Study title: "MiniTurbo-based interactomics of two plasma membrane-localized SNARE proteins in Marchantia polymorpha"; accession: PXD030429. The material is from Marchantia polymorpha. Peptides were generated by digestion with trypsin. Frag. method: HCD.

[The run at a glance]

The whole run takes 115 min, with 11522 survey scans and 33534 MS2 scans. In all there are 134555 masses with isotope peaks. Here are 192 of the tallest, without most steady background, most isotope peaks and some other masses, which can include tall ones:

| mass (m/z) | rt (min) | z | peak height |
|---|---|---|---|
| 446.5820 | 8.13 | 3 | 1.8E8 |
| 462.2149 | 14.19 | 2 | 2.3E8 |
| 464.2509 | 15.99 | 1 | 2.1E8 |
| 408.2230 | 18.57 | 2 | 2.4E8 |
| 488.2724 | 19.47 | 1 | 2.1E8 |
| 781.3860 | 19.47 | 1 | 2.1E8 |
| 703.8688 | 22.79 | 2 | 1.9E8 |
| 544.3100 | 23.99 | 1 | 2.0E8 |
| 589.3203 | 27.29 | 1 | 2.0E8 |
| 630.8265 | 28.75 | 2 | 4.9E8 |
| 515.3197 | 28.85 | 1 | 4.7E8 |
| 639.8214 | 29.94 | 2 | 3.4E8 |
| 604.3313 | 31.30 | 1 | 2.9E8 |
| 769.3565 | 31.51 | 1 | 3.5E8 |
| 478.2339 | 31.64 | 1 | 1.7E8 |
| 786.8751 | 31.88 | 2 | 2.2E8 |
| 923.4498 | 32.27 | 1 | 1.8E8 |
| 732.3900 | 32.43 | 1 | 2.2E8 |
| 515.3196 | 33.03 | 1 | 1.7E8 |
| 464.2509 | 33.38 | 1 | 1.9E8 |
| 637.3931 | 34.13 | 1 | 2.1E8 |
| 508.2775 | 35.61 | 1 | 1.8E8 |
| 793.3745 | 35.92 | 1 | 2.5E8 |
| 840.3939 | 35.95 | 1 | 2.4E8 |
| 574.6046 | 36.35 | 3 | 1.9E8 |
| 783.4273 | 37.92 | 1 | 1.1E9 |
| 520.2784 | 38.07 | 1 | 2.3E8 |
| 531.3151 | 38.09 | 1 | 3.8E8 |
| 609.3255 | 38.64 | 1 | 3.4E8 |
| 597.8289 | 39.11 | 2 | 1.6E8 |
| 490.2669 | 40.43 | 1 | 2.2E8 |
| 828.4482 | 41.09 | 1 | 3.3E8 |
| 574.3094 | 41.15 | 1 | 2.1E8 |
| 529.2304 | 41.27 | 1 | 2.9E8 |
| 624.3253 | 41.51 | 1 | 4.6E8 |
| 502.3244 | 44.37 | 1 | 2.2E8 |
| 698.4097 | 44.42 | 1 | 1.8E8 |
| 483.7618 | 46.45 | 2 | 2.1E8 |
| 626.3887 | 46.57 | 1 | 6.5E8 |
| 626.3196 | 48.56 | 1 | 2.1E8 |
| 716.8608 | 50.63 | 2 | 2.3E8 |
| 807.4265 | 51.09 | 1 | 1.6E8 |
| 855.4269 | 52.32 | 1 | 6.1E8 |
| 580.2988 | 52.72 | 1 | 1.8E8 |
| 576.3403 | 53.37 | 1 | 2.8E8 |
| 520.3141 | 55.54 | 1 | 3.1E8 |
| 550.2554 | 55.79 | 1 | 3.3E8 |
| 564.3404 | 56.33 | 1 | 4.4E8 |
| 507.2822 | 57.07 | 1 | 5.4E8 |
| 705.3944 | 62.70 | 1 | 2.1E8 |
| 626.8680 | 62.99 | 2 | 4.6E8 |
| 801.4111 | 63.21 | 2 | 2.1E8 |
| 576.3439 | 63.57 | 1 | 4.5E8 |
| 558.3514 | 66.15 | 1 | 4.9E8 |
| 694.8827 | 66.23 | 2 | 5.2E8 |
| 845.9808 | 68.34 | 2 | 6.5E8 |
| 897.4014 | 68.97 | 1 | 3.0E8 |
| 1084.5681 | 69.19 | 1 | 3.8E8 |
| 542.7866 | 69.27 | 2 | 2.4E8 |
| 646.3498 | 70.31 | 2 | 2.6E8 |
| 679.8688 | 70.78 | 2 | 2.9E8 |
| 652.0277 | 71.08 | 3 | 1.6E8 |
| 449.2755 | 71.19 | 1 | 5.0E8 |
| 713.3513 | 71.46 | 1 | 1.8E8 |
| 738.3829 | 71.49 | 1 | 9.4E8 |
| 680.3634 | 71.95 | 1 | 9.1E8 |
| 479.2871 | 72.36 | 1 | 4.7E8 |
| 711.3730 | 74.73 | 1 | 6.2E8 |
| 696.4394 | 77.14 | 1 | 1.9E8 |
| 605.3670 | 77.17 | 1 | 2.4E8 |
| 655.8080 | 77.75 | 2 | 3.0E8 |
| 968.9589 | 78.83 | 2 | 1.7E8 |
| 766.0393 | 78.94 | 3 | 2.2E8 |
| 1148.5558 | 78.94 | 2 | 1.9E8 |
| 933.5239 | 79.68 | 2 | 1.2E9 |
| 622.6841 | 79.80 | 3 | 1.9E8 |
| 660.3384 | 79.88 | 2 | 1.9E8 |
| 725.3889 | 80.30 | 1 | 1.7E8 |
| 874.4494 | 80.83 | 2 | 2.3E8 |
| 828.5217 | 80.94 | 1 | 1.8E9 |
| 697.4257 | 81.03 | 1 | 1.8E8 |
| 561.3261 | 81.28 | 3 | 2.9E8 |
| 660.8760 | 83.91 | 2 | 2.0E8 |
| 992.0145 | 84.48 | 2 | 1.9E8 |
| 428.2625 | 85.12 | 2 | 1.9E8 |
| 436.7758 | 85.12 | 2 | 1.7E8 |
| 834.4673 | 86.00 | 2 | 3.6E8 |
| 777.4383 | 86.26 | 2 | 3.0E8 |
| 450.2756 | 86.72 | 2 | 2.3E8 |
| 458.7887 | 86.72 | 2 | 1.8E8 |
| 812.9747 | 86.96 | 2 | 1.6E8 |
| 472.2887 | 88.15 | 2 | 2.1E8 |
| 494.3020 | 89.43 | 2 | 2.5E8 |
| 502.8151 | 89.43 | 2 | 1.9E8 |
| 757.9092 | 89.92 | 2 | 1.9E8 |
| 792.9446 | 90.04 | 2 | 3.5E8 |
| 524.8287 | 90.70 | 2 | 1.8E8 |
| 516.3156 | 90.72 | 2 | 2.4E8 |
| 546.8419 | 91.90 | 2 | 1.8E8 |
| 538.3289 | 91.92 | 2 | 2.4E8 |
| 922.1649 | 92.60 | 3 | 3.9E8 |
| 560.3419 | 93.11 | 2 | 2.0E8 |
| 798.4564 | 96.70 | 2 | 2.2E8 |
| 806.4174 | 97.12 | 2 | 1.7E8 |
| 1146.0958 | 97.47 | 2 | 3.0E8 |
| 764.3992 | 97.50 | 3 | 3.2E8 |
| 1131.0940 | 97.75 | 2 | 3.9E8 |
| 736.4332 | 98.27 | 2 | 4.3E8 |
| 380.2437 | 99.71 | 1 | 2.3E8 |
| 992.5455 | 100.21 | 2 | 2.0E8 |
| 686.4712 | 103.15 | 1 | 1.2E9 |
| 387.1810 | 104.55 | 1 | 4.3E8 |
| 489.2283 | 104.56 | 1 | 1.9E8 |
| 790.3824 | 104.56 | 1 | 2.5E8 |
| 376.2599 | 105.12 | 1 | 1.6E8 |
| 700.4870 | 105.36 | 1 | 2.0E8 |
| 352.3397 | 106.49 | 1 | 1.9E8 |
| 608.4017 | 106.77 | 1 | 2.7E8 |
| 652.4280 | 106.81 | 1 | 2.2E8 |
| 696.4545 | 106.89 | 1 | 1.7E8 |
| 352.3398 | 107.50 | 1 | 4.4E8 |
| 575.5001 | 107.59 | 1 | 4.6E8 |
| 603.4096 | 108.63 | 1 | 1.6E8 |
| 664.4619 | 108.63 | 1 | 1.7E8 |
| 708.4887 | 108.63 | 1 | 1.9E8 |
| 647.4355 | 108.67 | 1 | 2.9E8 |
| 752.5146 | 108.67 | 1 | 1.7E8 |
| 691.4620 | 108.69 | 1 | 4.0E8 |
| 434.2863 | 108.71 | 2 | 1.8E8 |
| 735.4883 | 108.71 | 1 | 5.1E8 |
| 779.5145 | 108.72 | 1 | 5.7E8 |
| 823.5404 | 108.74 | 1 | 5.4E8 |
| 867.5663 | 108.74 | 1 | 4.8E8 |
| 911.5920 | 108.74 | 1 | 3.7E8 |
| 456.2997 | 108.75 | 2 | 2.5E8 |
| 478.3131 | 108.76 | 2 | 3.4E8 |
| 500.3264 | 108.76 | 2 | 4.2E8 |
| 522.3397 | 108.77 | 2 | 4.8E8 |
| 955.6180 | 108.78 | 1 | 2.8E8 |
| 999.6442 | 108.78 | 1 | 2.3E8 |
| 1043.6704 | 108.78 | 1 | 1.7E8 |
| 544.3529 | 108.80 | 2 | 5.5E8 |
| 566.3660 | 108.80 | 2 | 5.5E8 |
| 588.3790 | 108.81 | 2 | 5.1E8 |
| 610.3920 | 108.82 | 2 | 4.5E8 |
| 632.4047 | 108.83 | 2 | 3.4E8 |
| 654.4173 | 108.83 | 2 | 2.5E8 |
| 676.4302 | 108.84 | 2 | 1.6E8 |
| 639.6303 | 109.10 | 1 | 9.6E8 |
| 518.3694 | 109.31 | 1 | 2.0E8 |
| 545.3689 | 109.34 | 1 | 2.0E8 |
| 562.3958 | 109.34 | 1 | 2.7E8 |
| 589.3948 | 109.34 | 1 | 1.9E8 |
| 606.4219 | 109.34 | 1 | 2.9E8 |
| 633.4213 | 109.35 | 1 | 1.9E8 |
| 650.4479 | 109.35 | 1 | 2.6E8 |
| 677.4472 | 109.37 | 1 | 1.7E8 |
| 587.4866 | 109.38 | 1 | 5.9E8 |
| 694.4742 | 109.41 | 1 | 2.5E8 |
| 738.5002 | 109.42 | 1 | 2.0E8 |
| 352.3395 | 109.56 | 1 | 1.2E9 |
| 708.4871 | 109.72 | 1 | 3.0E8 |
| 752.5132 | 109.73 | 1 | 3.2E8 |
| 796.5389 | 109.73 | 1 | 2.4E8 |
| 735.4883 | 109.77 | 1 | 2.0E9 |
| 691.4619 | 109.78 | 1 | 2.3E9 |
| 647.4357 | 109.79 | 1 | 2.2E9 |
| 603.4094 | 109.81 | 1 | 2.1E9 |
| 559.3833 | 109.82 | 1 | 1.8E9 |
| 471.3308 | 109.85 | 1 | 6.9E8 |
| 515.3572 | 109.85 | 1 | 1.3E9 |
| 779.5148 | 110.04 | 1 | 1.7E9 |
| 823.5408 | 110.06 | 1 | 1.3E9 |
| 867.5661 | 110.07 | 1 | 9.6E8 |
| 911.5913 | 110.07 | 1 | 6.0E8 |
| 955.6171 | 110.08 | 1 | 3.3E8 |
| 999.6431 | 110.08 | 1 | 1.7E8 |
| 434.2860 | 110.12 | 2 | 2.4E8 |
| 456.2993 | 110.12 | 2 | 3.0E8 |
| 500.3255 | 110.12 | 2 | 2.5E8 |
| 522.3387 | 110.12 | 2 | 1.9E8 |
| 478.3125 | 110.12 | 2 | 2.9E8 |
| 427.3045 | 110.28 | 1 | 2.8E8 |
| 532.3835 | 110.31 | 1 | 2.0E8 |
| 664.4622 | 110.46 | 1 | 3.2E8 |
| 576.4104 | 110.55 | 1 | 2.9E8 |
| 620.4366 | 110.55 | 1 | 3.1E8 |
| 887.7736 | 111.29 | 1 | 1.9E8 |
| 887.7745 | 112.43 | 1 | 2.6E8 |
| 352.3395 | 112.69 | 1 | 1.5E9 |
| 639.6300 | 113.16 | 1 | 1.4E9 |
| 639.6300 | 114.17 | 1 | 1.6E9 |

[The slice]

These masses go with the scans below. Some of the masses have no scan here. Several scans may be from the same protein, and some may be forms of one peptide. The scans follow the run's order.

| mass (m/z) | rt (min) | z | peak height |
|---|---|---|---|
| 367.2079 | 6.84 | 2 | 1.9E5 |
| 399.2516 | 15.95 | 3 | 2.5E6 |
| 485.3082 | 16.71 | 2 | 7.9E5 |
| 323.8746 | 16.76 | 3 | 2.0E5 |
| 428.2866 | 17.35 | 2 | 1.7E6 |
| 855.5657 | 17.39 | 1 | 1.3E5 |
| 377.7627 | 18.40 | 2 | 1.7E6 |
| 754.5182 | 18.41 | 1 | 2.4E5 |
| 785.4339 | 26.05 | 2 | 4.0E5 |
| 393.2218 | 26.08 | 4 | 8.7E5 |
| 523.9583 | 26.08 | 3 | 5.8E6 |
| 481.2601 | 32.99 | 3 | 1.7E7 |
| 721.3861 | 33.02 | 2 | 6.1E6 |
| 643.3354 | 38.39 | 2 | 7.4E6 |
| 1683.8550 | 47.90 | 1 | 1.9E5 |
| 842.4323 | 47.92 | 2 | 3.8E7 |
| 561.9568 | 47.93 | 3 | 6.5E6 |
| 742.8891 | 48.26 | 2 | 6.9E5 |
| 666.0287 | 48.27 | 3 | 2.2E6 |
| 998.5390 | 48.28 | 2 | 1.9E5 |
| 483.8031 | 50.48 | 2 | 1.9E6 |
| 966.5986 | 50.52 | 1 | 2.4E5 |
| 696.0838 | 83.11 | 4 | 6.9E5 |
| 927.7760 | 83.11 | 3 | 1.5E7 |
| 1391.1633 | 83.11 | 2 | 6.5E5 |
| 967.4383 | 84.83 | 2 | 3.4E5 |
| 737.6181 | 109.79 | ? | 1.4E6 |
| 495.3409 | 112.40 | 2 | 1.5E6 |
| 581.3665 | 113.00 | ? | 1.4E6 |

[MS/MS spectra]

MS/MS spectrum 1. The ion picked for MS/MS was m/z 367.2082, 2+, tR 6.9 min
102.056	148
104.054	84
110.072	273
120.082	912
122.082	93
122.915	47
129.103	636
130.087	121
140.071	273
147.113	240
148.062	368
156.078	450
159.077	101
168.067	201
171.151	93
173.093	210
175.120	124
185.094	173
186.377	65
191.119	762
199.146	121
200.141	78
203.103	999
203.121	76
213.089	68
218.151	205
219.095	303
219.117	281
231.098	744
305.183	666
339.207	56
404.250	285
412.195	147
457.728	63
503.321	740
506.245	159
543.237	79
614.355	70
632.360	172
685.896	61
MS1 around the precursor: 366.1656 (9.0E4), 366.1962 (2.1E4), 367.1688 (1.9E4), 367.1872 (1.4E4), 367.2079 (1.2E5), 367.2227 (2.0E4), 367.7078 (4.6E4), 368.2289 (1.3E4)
Peptide call: TEVVSAK
Certainty: 98%
Lower-ranked matches: nothing close
Protein: Srp40 C-terminal domain-containing protein (Mp_7g14560, A0AAF6BZL0)
Labelled peaks:
147.113	y1 +K
218.151	y2 +A
305.183	y3 +S
404.250	y4 +V
503.321	y5 +V
632.360	y6 +E
231.098	b2 +TE
129.103	y1-H2O
130.087	y1-NH3
200.141	y2-H2O
614.355	y6-H2O
213.089	b2-H2O
203.103	a2
159.077	int SA
171.151	int VV-CO
199.146	int VV
102.056	imm E

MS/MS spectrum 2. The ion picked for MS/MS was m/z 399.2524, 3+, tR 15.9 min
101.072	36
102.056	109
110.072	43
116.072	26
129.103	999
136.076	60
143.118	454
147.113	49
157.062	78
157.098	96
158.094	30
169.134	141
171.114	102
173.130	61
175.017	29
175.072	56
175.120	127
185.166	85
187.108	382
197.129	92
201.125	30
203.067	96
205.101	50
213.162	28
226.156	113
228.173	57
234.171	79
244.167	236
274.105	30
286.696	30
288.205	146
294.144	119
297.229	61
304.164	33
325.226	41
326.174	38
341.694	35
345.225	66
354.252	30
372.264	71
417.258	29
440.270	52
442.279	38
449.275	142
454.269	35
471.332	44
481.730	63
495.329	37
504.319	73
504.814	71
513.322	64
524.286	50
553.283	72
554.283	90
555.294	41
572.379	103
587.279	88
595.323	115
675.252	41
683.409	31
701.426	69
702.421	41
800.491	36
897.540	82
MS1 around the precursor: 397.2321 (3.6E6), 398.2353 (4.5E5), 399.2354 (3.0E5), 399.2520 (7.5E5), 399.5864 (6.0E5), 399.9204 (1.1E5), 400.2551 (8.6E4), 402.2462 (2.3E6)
Peptide call: AVKPVETVKPK
Certainty: 99%
Lower-ranked matches: nothing close
Protein: Srp40 C-terminal domain-containing protein (Mp_7g14560, A0AAF6BZL0)
Labelled peaks:
147.113	y1 +K
244.167	y2 +P
372.264	y3 +K
471.332	y4 +V
572.379	y5 +T
286.696	y5^2
701.426	y6 +E
800.491	y7 +V
897.540	y8 +P
449.275	y8^2
513.322	y9^2 +K
171.114	b2 +AV
495.329	b5 +KPV
129.103	y1-H2O
226.156	y2-H2O
354.252	y3-H2O
683.409	y6-H2O
440.270	y8-H2O^2
504.319	y9-H2O^2
504.814	y9-NH3^2
143.118	a2
325.226	int VKP
326.174	int PVE
454.269	int KPVE
102.056	imm E

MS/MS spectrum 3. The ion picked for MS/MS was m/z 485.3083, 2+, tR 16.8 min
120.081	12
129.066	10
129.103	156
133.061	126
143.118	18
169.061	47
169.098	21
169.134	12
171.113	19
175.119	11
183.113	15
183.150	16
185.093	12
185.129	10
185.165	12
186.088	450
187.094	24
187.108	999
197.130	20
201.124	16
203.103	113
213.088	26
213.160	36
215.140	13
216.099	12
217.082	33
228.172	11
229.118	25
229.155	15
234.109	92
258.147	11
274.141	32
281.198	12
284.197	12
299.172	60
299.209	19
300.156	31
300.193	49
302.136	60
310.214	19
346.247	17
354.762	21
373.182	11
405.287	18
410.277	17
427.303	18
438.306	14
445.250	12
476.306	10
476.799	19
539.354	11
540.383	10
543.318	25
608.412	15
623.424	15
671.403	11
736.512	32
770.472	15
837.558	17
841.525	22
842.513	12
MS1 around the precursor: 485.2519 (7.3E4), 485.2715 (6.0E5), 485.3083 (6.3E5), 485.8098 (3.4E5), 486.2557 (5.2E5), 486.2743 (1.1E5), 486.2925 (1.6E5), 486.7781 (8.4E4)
Peptide call: KAVKPVLTN
Certainty: 99%
Lower-ranked matches: nothing close
Protein: Srp40 C-terminal domain-containing protein (Mp_7g14560, A0AAF6BZL0)
Labelled peaks:
133.061	y1 +N
234.109	y2 +T
543.318	y5 +PVL
671.403	y6 +K
770.472	y7 +V
841.525	y8 +A
299.209	b3 +KAV
427.303	b4 +K
623.424	b6 +PV
736.512	b7 +L
837.558	b8 +T
216.099	y2-H2O
217.082	y2-NH3
183.113	b2-NH3
281.198	b3-H2O
410.277	b4-NH3
476.306	precursor-H2O^2
476.799	precursor-NH3^2

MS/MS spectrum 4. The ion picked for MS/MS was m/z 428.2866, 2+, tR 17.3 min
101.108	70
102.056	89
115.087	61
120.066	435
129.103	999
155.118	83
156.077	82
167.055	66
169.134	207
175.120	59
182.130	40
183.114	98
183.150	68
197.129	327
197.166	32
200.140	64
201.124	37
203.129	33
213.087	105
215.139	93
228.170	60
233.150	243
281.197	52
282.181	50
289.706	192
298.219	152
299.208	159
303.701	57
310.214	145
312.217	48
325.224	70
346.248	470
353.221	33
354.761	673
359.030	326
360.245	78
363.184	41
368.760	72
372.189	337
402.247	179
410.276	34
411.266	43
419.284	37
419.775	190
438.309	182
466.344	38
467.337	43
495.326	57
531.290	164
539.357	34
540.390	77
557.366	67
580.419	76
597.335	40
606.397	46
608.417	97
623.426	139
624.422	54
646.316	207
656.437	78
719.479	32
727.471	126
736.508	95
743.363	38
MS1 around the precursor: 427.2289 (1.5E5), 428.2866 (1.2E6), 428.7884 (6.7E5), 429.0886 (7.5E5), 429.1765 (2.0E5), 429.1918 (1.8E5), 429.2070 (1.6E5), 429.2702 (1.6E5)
Compared with scan 3, the neutral mass is about 114.04 Da lighter. Recurring here: scan 3's b3, b6 and b7. Moved by the same mass: that scan's y2 to 120.066 (y1 here), y6 to 557.366 (y5 here), y7 to 656.437 (y6 here), y8 to 727.471 (y7 here).
Peptide call: KAVKPVLT
Certainty: 98%
Lower-ranked matches: nothing close
Protein: Srp40 C-terminal domain-containing protein (Mp_7g14560, A0AAF6BZL0)
Labelled peaks:
120.066	y1 +T
233.150	y2 +L
557.366	y5 +KPV
656.437	y6 +V
727.471	y7 +A
200.140	b2 +KA
299.208	b3 +V
623.426	b6 +KPV
312.217	b6^2
736.508	b7 +L
368.760	b7^2
102.056	y1-H2O
215.139	y2-H2O
411.266	y4-H2O
539.357	y5-H2O
182.130	b2-H2O
183.114	b2-NH3
281.197	b3-H2O
282.181	b3-NH3
410.276	b4-NH3
606.397	b6-NH3
303.701	b6-NH3^2
719.479	b7-NH3
360.245	b7-NH3^2
101.108	a1
419.284	precursor-H2O^2
419.775	precursor-NH3^2
310.214	int PVL
325.224	int VKP
438.309	int KPVL

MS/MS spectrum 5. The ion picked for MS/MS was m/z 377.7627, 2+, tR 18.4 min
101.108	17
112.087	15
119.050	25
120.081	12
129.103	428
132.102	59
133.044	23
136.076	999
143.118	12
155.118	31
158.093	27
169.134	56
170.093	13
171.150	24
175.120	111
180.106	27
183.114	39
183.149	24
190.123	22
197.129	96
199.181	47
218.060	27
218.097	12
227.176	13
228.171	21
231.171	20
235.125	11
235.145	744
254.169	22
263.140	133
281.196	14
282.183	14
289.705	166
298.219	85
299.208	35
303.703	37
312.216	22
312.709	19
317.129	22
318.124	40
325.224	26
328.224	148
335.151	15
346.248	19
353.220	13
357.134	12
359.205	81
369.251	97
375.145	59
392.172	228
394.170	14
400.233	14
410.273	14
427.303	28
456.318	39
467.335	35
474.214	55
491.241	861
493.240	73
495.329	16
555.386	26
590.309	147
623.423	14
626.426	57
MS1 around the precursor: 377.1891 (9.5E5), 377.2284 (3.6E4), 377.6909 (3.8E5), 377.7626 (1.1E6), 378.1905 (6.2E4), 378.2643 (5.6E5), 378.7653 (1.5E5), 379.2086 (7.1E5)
Compared with scan 4, the neutral mass is about 101.05 Da lighter. Recurring here: scan 4's b3, b6 and b6^2. Shifted by that mass: scan 4's y2 to 132.102 (y1 here), y5 to 456.318 (y4 here), y6 to 555.386 (y5 here), y7 to 626.426 (y6 here).
Peptide call: KAVKPVL
Certainty: 90%
Lower-ranked matches: nothing close
Protein: Srp40 C-terminal domain-containing protein (Mp_7g14560, A0AAF6BZL0)
Labelled peaks:
132.102	y1 +L
231.171	y2 +V
328.224	y3 +P
456.318	y4 +K
555.386	y5 +V
626.426	y6 +A
299.208	b3 +KAV
427.303	b4 +K
623.423	b6 +PV
312.216	b6^2
183.114	b2-NH3
281.196	b3-H2O
282.183	b3-NH3
410.273	b4-NH3
254.169	b5-NH3^2
303.703	b6-NH3^2
101.108	a1
369.251	precursor-NH3^2

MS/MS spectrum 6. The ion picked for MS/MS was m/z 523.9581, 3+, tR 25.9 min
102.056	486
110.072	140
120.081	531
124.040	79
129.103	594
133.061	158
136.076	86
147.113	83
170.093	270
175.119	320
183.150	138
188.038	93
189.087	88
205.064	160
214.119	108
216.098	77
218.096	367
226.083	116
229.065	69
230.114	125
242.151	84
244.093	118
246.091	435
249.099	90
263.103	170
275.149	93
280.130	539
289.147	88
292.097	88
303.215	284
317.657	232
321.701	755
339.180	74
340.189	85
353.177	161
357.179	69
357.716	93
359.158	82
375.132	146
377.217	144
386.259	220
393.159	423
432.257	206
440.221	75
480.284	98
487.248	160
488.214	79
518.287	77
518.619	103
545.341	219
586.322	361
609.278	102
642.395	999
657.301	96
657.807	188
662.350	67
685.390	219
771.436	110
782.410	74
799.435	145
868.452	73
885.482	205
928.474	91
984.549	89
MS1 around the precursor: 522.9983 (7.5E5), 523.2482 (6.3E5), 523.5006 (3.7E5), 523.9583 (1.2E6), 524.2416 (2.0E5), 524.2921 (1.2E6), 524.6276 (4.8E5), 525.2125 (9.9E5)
Peptide call: KTQEVVNEPLEKR
Certainty: 99%
Lower-ranked matches: nothing close
Protein: Srp40 C-terminal domain-containing protein (Mp_7g14560, A0AAF6BZL0)
Labelled peaks:
175.119	y1 +R
303.215	y2 +K
432.257	y3 +E
545.341	y4 +L
642.395	y5 +P
321.701	y5^2
771.436	y6 +E
885.482	y7 +N
984.549	y8 +V
487.248	b4
586.322	b5 +V
685.390	b6 +V
799.435	b7 +N
928.474	b8 +E
377.217	y6-H2O^2
868.452	y7-NH3
662.350	y11-NH3^2
782.410	b7-NH3
518.287	precursor-NH3^3
340.189	int EPL
357.179	int QEV
359.158	int TQE
102.056	imm E
518.619	precursor-NH3^3 isotope

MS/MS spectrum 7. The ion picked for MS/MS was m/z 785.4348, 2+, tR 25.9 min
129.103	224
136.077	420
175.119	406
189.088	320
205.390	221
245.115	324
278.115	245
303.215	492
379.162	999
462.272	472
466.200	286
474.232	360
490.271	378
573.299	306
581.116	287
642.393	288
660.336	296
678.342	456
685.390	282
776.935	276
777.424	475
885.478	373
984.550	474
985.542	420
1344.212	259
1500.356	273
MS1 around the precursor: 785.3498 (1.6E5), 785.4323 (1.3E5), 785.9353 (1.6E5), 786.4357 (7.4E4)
The same neutral mass as scan 6, at another charge and at about the same time. Recurring here: that scan's b6, y1, y2, y5, y7 and y8.
Peptide call: KTQEVVNEPLEKR
Certainty: 90%
Lower-ranked matches: nothing close
Protein: Srp40 C-terminal domain-containing protein (Mp_7g14560, A0AAF6BZL0)
Labelled peaks:
175.119	y1 +R
303.215	y2 +K
642.393	y5 +PLE
885.478	y7 +NE
984.550	y8 +V
685.390	b6

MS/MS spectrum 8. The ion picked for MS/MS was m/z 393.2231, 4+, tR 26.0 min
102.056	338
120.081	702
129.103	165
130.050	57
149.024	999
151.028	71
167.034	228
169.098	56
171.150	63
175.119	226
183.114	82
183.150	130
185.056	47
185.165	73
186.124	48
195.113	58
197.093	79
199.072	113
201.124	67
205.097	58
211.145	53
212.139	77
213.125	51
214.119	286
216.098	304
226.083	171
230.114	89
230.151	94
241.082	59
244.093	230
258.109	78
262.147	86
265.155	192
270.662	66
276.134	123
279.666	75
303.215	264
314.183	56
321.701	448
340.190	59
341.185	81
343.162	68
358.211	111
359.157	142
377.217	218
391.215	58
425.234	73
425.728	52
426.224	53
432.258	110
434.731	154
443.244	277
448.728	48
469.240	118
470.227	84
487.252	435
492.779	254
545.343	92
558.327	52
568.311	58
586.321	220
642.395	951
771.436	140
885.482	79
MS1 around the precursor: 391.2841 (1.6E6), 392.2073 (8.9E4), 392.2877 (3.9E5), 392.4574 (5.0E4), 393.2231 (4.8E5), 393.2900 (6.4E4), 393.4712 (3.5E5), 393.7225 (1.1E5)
The same neutral mass as scan 7, in a different charge state and at about the same time. Shared peaks include that scan's y1, y2, y5 and y7.
Peptide call: KTQEVVNEPLEKR
Certainty: 90%
Lower-ranked matches: nothing close
Protein: Srp40 C-terminal domain-containing protein (Mp_7g14560, A0AAF6BZL0)
Labelled peaks:
175.119	y1 +R
303.215	y2 +K
432.258	y3 +E
545.343	y4 +L
642.395	y5 +P
321.701	y5^2
771.436	y6 +E
885.482	y7 +N
443.244	y7^2
492.779	y8^2 +V
230.151	b2 +KT
358.211	b3 +Q
487.252	b4 +E
586.321	b5 +V
377.217	y6-H2O^2
434.731	y7-NH3^2
212.139	b2-H2O
213.125	b2-NH3
341.185	b3-NH3
469.240	b4-H2O
470.227	b4-NH3
568.311	b5-H2O
391.215	b7-H2O^2
558.327	a5
183.150	int PL-CO
186.124	int VN-CO
211.145	int PL
214.119	int VN
216.098	int NE-CO
226.083	int NE-H2O
230.114	int TQ
244.093	int NE
258.109	int QE
340.190	int EPL
343.162	int VNE
359.157	int TQE
102.056	imm E

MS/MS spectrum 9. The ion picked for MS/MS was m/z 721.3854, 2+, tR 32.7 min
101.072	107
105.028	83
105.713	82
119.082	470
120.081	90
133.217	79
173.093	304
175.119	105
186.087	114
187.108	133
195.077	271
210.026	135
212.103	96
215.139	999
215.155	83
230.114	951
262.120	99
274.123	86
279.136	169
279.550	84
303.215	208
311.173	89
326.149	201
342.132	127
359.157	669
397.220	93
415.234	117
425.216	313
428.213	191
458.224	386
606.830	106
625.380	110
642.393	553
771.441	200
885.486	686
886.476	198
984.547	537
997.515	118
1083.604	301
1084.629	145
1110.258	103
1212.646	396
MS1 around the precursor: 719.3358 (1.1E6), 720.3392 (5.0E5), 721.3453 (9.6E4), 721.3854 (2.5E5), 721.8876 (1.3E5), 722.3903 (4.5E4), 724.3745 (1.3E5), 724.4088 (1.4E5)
Relative to scan 6, this peptide measures about 128.10 Da lighter. Shared peaks include scan 6's y1, y2, y5, y6, y7 and y8. Shifted by that mass: scan 6's b4 to 359.157 (b3 here), b5 to 458.224 (b4 here).
Peptide call: TQEVVNEPLEKR
Certainty: 99%
Lower-ranked matches: nothing close
Protein: Srp40 C-terminal domain-containing protein (Mp_7g14560, A0AAF6BZL0)
Labelled peaks:
175.119	y1 +R
303.215	y2 +K
642.393	y5 +PLE
771.441	y6 +E
885.486	y7 +N
984.547	y8 +V
1083.604	y9 +V
1212.646	y10 +E
606.830	y10^2
230.114	b2 +TQ
359.157	b3 +E
458.224	b4 +V
415.234	y3-NH3
212.103	b2-H2O
342.132	b3-NH3
101.072	imm Q

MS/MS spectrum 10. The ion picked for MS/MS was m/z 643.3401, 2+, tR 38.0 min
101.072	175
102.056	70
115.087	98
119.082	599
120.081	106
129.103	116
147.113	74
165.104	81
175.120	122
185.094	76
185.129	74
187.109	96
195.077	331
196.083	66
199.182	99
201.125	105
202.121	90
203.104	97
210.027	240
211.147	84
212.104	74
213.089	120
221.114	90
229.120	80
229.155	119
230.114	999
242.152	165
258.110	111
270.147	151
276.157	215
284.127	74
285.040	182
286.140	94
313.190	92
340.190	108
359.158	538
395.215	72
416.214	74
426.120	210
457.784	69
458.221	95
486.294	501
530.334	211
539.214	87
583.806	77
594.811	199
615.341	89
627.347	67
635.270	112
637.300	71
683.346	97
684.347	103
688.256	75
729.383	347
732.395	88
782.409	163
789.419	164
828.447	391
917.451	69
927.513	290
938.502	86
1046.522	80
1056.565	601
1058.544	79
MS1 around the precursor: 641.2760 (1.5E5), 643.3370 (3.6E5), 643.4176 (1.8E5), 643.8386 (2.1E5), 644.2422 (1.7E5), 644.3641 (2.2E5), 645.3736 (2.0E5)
Relative to scan 9, the neutral mass is about 156.09 Da lighter. Shared peaks include scan 9's b2, b3 and b4. Moved by the same mass: that scan's y5 to 486.294 (y4 here), y6 to 615.341 (y5 here), y7 to 729.383 (y6 here), y8 to 828.447 (y7 here), y9 to 927.513 (y8 here).
Peptide call: TQEVVNEPLEK
Certainty: 90%
Lower-ranked matches: nothing close
Protein: Srp40 C-terminal domain-containing protein (Mp_7g14560, A0AAF6BZL0)
Labelled peaks:
147.113	y1 +K
276.157	y2 +E
486.294	y4 +PL
615.341	y5 +E
729.383	y6 +N
828.447	y7 +V
927.513	y8 +V
1056.565	y9 +E
230.114	b2 +TQ
359.158	b3 +E
458.221	b4 +V
129.103	y1-H2O
583.806	y10-H2O^2
212.104	b2-H2O
213.089	b2-NH3
202.121	a2
201.125	int EV-CO
211.147	int PL
229.120	int EV
258.110	int QE
313.190	int VVN
340.190	int EPL
101.072	imm Q
102.056	imm E

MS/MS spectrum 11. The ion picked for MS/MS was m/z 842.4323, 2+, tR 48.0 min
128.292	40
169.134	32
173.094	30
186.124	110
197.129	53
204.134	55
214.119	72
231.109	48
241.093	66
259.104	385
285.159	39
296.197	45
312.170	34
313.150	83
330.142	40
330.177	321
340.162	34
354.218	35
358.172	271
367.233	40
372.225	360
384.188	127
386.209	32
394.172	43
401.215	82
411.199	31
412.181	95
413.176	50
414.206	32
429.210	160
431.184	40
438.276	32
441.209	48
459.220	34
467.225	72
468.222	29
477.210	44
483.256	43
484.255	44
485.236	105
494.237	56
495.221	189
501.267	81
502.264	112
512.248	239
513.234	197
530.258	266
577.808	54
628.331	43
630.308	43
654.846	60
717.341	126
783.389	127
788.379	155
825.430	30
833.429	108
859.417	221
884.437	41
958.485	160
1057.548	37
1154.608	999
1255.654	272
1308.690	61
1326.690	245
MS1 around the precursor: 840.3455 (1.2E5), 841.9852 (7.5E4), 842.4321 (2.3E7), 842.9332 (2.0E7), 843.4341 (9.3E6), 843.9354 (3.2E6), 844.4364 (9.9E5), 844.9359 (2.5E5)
Peptide call: GSNVATPVVAASEEPAGK
Certainty: 99%
Lower-ranked matches: nothing close
Protein: Srp40 C-terminal domain-containing protein (Mp_7g14560, A0AAF6BZL0)
Labelled peaks:
204.134	y2 +GK
372.225	y4 +PA
501.267	y5 +E
630.308	y6 +E
717.341	y7 +S
788.379	y8 +A
859.417	y9 +A
958.485	y10 +V
1057.548	y11 +V
1154.608	y12 +P
577.808	y12^2
1255.654	y13 +T
628.331	y13^2
1326.690	y14 +A
259.104	b3 +GSN
358.172	b4 +V
429.210	b5 +A
530.258	b6 +T
186.124	y2-H2O
483.256	y5-H2O
1308.690	y14-H2O
654.846	y14-H2O^2
241.093	b3-H2O
340.162	b4-H2O
411.199	b5-H2O
412.181	b5-NH3
512.248	b6-H2O
513.234	b6-NH3
231.109	a3
330.177	a4
401.215	a5
502.264	a6
833.429	precursor-H2O^2
169.134	int PV-CO
173.094	int AT
197.129	int PV
214.119	int NV
296.197	int PVV
367.233	int PVVA

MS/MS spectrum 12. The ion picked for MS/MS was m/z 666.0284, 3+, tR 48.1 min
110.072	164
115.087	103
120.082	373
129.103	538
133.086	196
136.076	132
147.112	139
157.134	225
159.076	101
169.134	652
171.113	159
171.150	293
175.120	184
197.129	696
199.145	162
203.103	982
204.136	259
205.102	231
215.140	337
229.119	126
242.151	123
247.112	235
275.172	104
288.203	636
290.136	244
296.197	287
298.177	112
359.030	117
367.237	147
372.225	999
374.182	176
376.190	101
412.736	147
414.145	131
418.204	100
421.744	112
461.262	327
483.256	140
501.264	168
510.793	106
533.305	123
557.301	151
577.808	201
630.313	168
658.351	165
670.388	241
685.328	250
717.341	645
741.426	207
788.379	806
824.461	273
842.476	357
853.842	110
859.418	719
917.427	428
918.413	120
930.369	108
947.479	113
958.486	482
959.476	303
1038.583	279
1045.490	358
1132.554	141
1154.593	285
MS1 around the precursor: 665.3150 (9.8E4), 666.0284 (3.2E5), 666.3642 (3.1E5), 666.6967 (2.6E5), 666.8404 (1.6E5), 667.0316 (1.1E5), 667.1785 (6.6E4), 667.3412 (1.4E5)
Relative to scan 11, the neutral mass is about 312.21 Da heavier. Recurring here: that scan's y5, y6, y7, y8, y9, y10, y12 and y12^2. Shifted by that mass: scan 11's b4 to 670.388 (b7 here), b5 to 741.426 (b8 here), b6 to 842.476 (b9 here).
Peptide call: AIKGSNVATPVVAASEEPAGK
Certainty: 99%
Lower-ranked matches: nothing close
Protein: Srp40 C-terminal domain-containing protein (Mp_7g14560, A0AAF6BZL0)
Labelled peaks:
147.112	y1 +K
204.136	y2 +G
275.172	y3 +A
372.225	y4 +P
501.264	y5 +E
630.313	y6 +E
717.341	y7 +S
788.379	y8 +A
859.418	y9 +A
958.486	y10 +V
1154.593	y12 +PV
577.808	y12^2
670.388	b7
741.426	b8 +A
842.476	b9 +T
421.744	b9^2
1038.583	b11 +PV
129.103	y1-H2O
483.256	y5-H2O
296.197	b3-NH3
824.461	b9-H2O
412.736	b9-H2O^2
461.262	b10-H2O^2
510.793	b11-H2O^2
157.134	a2
159.076	int AS
169.134	int PV-CO
171.113	int VA
171.150	int VV-CO
197.129	int PV
199.145	int VV
242.151	int VAA
298.177	int TPV
367.237	int PVVA

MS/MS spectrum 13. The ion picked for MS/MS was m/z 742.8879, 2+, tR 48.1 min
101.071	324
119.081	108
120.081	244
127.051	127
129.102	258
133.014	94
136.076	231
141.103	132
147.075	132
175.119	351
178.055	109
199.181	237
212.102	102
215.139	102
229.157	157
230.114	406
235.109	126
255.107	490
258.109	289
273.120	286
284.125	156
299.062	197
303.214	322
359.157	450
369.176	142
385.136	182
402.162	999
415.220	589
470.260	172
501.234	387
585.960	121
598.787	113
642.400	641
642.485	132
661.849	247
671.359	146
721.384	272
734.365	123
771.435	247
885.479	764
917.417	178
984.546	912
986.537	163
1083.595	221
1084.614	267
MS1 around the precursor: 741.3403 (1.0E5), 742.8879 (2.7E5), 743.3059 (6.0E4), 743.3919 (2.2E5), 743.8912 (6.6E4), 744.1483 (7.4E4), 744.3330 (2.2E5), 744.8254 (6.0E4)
Relative to scan 9, this peptide measures about 43.00 Da heavier. Recurring here: scan 9's y1, y2, y5, y6, y7 and y8. Shifted by that mass: that scan's b2 to 273.120, b3 to 402.162, b4 to 501.234.
Peptide call: (+43.01)-TQEVVNEPLEKR
Certainty: 90%
Lower-ranked matches: nothing close
Protein: Srp40 C-terminal domain-containing protein (Mp_7g14560, A0AAF6BZL0)
Labelled peaks:
175.119	y1 +R
303.214	y2 +K
642.400	y5 +PLE
771.435	y6 +E
885.479	y7 +N
984.546	y8 +V
273.120	b2 +(+43.01)-TQ
402.162	b3 +E
501.234	b4 +V
661.849	y11-H2O^2
255.107	b2-H2O
385.136	b3-NH3
230.114	int QE-CO
258.109	int QE
101.071	imm Q

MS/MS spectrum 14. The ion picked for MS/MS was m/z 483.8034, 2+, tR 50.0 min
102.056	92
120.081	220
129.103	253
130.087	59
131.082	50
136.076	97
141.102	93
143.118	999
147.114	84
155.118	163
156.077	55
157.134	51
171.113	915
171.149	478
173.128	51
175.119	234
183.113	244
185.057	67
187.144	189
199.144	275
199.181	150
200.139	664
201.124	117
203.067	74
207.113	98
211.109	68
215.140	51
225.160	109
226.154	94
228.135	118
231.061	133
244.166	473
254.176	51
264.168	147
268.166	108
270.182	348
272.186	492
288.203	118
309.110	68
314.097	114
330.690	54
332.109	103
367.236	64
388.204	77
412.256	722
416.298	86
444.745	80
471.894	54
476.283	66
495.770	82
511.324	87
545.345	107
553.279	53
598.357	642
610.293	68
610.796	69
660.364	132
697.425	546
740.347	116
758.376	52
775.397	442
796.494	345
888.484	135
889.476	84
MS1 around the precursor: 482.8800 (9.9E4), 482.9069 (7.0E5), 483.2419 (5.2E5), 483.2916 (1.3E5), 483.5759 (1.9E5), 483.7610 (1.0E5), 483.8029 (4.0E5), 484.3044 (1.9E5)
Peptide call: AVVVSVPAPK
Certainty: 99%
Lower-ranked matches: nothing close
Protein: Srp40 C-terminal domain-containing protein (Mp_7g14560, A0AAF6BZL0)
Labelled peaks:
147.114	y1 +K
244.166	y2 +P
412.256	y4 +PA
511.324	y5 +V
598.357	y6 +S
697.425	y7 +V
796.494	y8 +V
171.113	b2 +AV
270.182	b3 +V
129.103	y1-H2O
130.087	y1-NH3
226.154	y2-H2O
143.118	a2
171.149	int VV-CO
199.144	int VV
268.166	int VPA
Probably co-isolated: NLDDTIDDEKLR, 3+, precursor 482.91. Ions: y1 175.119, b2 228.135, y2 288.203, y3 416.298, y4 545.345, y6 775.397, y7 888.484

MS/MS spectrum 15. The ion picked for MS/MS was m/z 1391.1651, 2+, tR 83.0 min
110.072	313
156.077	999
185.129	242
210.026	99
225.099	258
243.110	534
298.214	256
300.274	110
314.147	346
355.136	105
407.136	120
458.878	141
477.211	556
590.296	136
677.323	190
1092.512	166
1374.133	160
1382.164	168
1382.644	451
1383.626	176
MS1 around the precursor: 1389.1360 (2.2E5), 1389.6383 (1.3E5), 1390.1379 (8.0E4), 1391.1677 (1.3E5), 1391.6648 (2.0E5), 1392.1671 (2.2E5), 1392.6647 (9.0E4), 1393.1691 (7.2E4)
Peptide call: ALLAETSFKESGSPVDDDLESIYASH
Certainty: 90%
Lower-ranked matches: nothing close
Protein: Srp40 C-terminal domain-containing protein (Mp_7g14560, A0AAF6BZL0)
Labelled peaks:
156.077	y1 +H
243.110	y2 +S
314.147	y3 +A
477.211	y4 +Y
590.296	y5 +I
677.323	y6 +S
185.129	b2 +AL
298.214	b3 +L
225.099	y2-H2O
1382.164	precursor-H2O^2
1382.644	precursor-NH3^2
110.072	imm H

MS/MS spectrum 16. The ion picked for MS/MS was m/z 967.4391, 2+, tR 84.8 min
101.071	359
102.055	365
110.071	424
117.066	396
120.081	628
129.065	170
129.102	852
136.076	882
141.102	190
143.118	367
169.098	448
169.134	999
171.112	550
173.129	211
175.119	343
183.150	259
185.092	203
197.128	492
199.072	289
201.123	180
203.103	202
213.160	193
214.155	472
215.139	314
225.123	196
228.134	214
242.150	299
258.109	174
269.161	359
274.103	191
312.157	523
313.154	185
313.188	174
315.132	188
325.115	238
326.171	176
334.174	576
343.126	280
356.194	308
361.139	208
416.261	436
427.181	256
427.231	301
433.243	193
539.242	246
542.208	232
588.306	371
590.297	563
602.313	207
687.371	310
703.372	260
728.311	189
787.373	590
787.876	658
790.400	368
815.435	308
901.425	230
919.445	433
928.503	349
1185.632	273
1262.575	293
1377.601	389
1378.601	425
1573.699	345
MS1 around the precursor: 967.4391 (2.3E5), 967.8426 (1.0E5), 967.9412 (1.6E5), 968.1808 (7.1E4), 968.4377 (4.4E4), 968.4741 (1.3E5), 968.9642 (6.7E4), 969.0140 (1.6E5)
Peptide call: ESGSPVDDDLESIYASHL
Certainty: 99%
Lower-ranked matches: nothing close
Protein: Srp40 C-terminal domain-containing protein (Mp_7g14560, A0AAF6BZL0)
Labelled peaks:
269.161	y2 +HL
356.194	y3 +S
427.231	y4 +A
590.297	y5 +Y
703.372	y6 +I
790.400	y7 +S
919.445	y8 +E
1262.575	y11 +DDL
1377.601	y12 +D
787.373	y14^2 +PV
274.103	b3 +ESG
361.139	b4 +S
901.425	y8-H2O
199.072	b2-H2O
343.126	b4-H2O
539.242	b6-H2O
102.055	a1
312.157	int PVD
427.181	int PVDD
542.208	int PVDDD
110.071	imm H
136.076	imm Y
787.876	y14^2 isotope
1378.601	y12 isotope

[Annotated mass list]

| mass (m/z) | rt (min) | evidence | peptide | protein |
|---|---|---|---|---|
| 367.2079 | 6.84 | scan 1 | TEVVSAK | Srp40 C-terminal domain-containing protein (A0AAF6BZL0) |
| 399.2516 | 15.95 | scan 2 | AVKPVETVKPK | Srp40 C-terminal domain-containing protein (A0AAF6BZL0) |
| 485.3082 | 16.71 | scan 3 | KAVKPVLTN | Srp40 C-terminal domain-containing protein (A0AAF6BZL0) |
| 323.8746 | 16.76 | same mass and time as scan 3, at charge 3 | KAVKPVLTN | Srp40 C-terminal domain-containing protein (A0AAF6BZL0) |
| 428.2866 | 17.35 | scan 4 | KAVKPVLT | Srp40 C-terminal domain-containing protein (A0AAF6BZL0) |
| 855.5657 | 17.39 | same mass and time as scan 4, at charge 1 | KAVKPVLT | Srp40 C-terminal domain-containing protein (A0AAF6BZL0) |
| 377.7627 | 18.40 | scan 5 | KAVKPVL | Srp40 C-terminal domain-containing protein (A0AAF6BZL0) |
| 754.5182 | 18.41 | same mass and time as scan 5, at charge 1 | KAVKPVL | Srp40 C-terminal domain-containing protein (A0AAF6BZL0) |
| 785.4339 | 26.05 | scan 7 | KTQEVVNEPLEKR | Srp40 C-terminal domain-containing protein (A0AAF6BZL0) |
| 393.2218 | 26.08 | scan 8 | KTQEVVNEPLEKR | Srp40 C-terminal domain-containing protein (A0AAF6BZL0) |
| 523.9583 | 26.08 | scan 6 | KTQEVVNEPLEKR | Srp40 C-terminal domain-containing protein (A0AAF6BZL0) |
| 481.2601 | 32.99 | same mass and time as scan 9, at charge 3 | TQEVVNEPLEKR | Srp40 C-terminal domain-containing protein (A0AAF6BZL0) |
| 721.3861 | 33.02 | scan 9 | TQEVVNEPLEKR | Srp40 C-terminal domain-containing protein (A0AAF6BZL0) |
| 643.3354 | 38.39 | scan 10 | TQEVVNEPLEK | Srp40 C-terminal domain-containing protein (A0AAF6BZL0) |
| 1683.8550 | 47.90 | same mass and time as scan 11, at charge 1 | GSNVATPVVAASEEPAGK | Srp40 C-terminal domain-containing protein (A0AAF6BZL0) |
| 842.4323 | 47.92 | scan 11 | GSNVATPVVAASEEPAGK | Srp40 C-terminal domain-containing protein (A0AAF6BZL0) |
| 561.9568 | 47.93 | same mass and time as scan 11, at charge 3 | GSNVATPVVAASEEPAGK | Srp40 C-terminal domain-containing protein (A0AAF6BZL0) |
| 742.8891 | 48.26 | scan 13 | (+43.01)-TQEVVNEPLEKR | Srp40 C-terminal domain-containing protein (A0AAF6BZL0) |
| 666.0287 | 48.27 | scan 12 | AIKGSNVATPVVAASEEPAGK | Srp40 C-terminal domain-containing protein (A0AAF6BZL0) |
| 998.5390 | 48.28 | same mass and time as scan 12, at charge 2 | AIKGSNVATPVVAASEEPAGK | Srp40 C-terminal domain-containing protein (A0AAF6BZL0) |
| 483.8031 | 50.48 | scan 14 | AVVVSVPAPK | Srp40 C-terminal domain-containing protein (A0AAF6BZL0) |
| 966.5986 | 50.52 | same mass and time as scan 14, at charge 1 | AVVVSVPAPK | Srp40 C-terminal domain-containing protein (A0AAF6BZL0) |
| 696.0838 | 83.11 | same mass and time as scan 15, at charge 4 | ALLAETSFKESGSPVDDDLESIYASH | Srp40 C-terminal domain-containing protein (A0AAF6BZL0) |
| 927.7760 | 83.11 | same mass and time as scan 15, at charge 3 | ALLAETSFKESGSPVDDDLESIYASH | Srp40 C-terminal domain-containing protein (A0AAF6BZL0) |
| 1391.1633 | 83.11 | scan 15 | ALLAETSFKESGSPVDDDLESIYASH | Srp40 C-terminal domain-containing protein (A0AAF6BZL0) |
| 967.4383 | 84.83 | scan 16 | ESGSPVDDDLESIYASHL | Srp40 C-terminal domain-containing protein (A0AAF6BZL0) |
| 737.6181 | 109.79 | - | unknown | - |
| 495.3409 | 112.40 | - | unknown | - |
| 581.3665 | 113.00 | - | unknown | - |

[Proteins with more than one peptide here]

- Scans 1, 2, 3, 4, 5, 6, 7, 8, 9, 10, 11, 12, 13, 14, 15 and 16: 13 peptides of Srp40 C-terminal domain-containing protein (Mp_7g14560, A0AAF6BZL0). These scans cover residues 44-70, 80-92, 122-130, 164-173, 343-349, 442-452 and 637-657 of its 790 residues.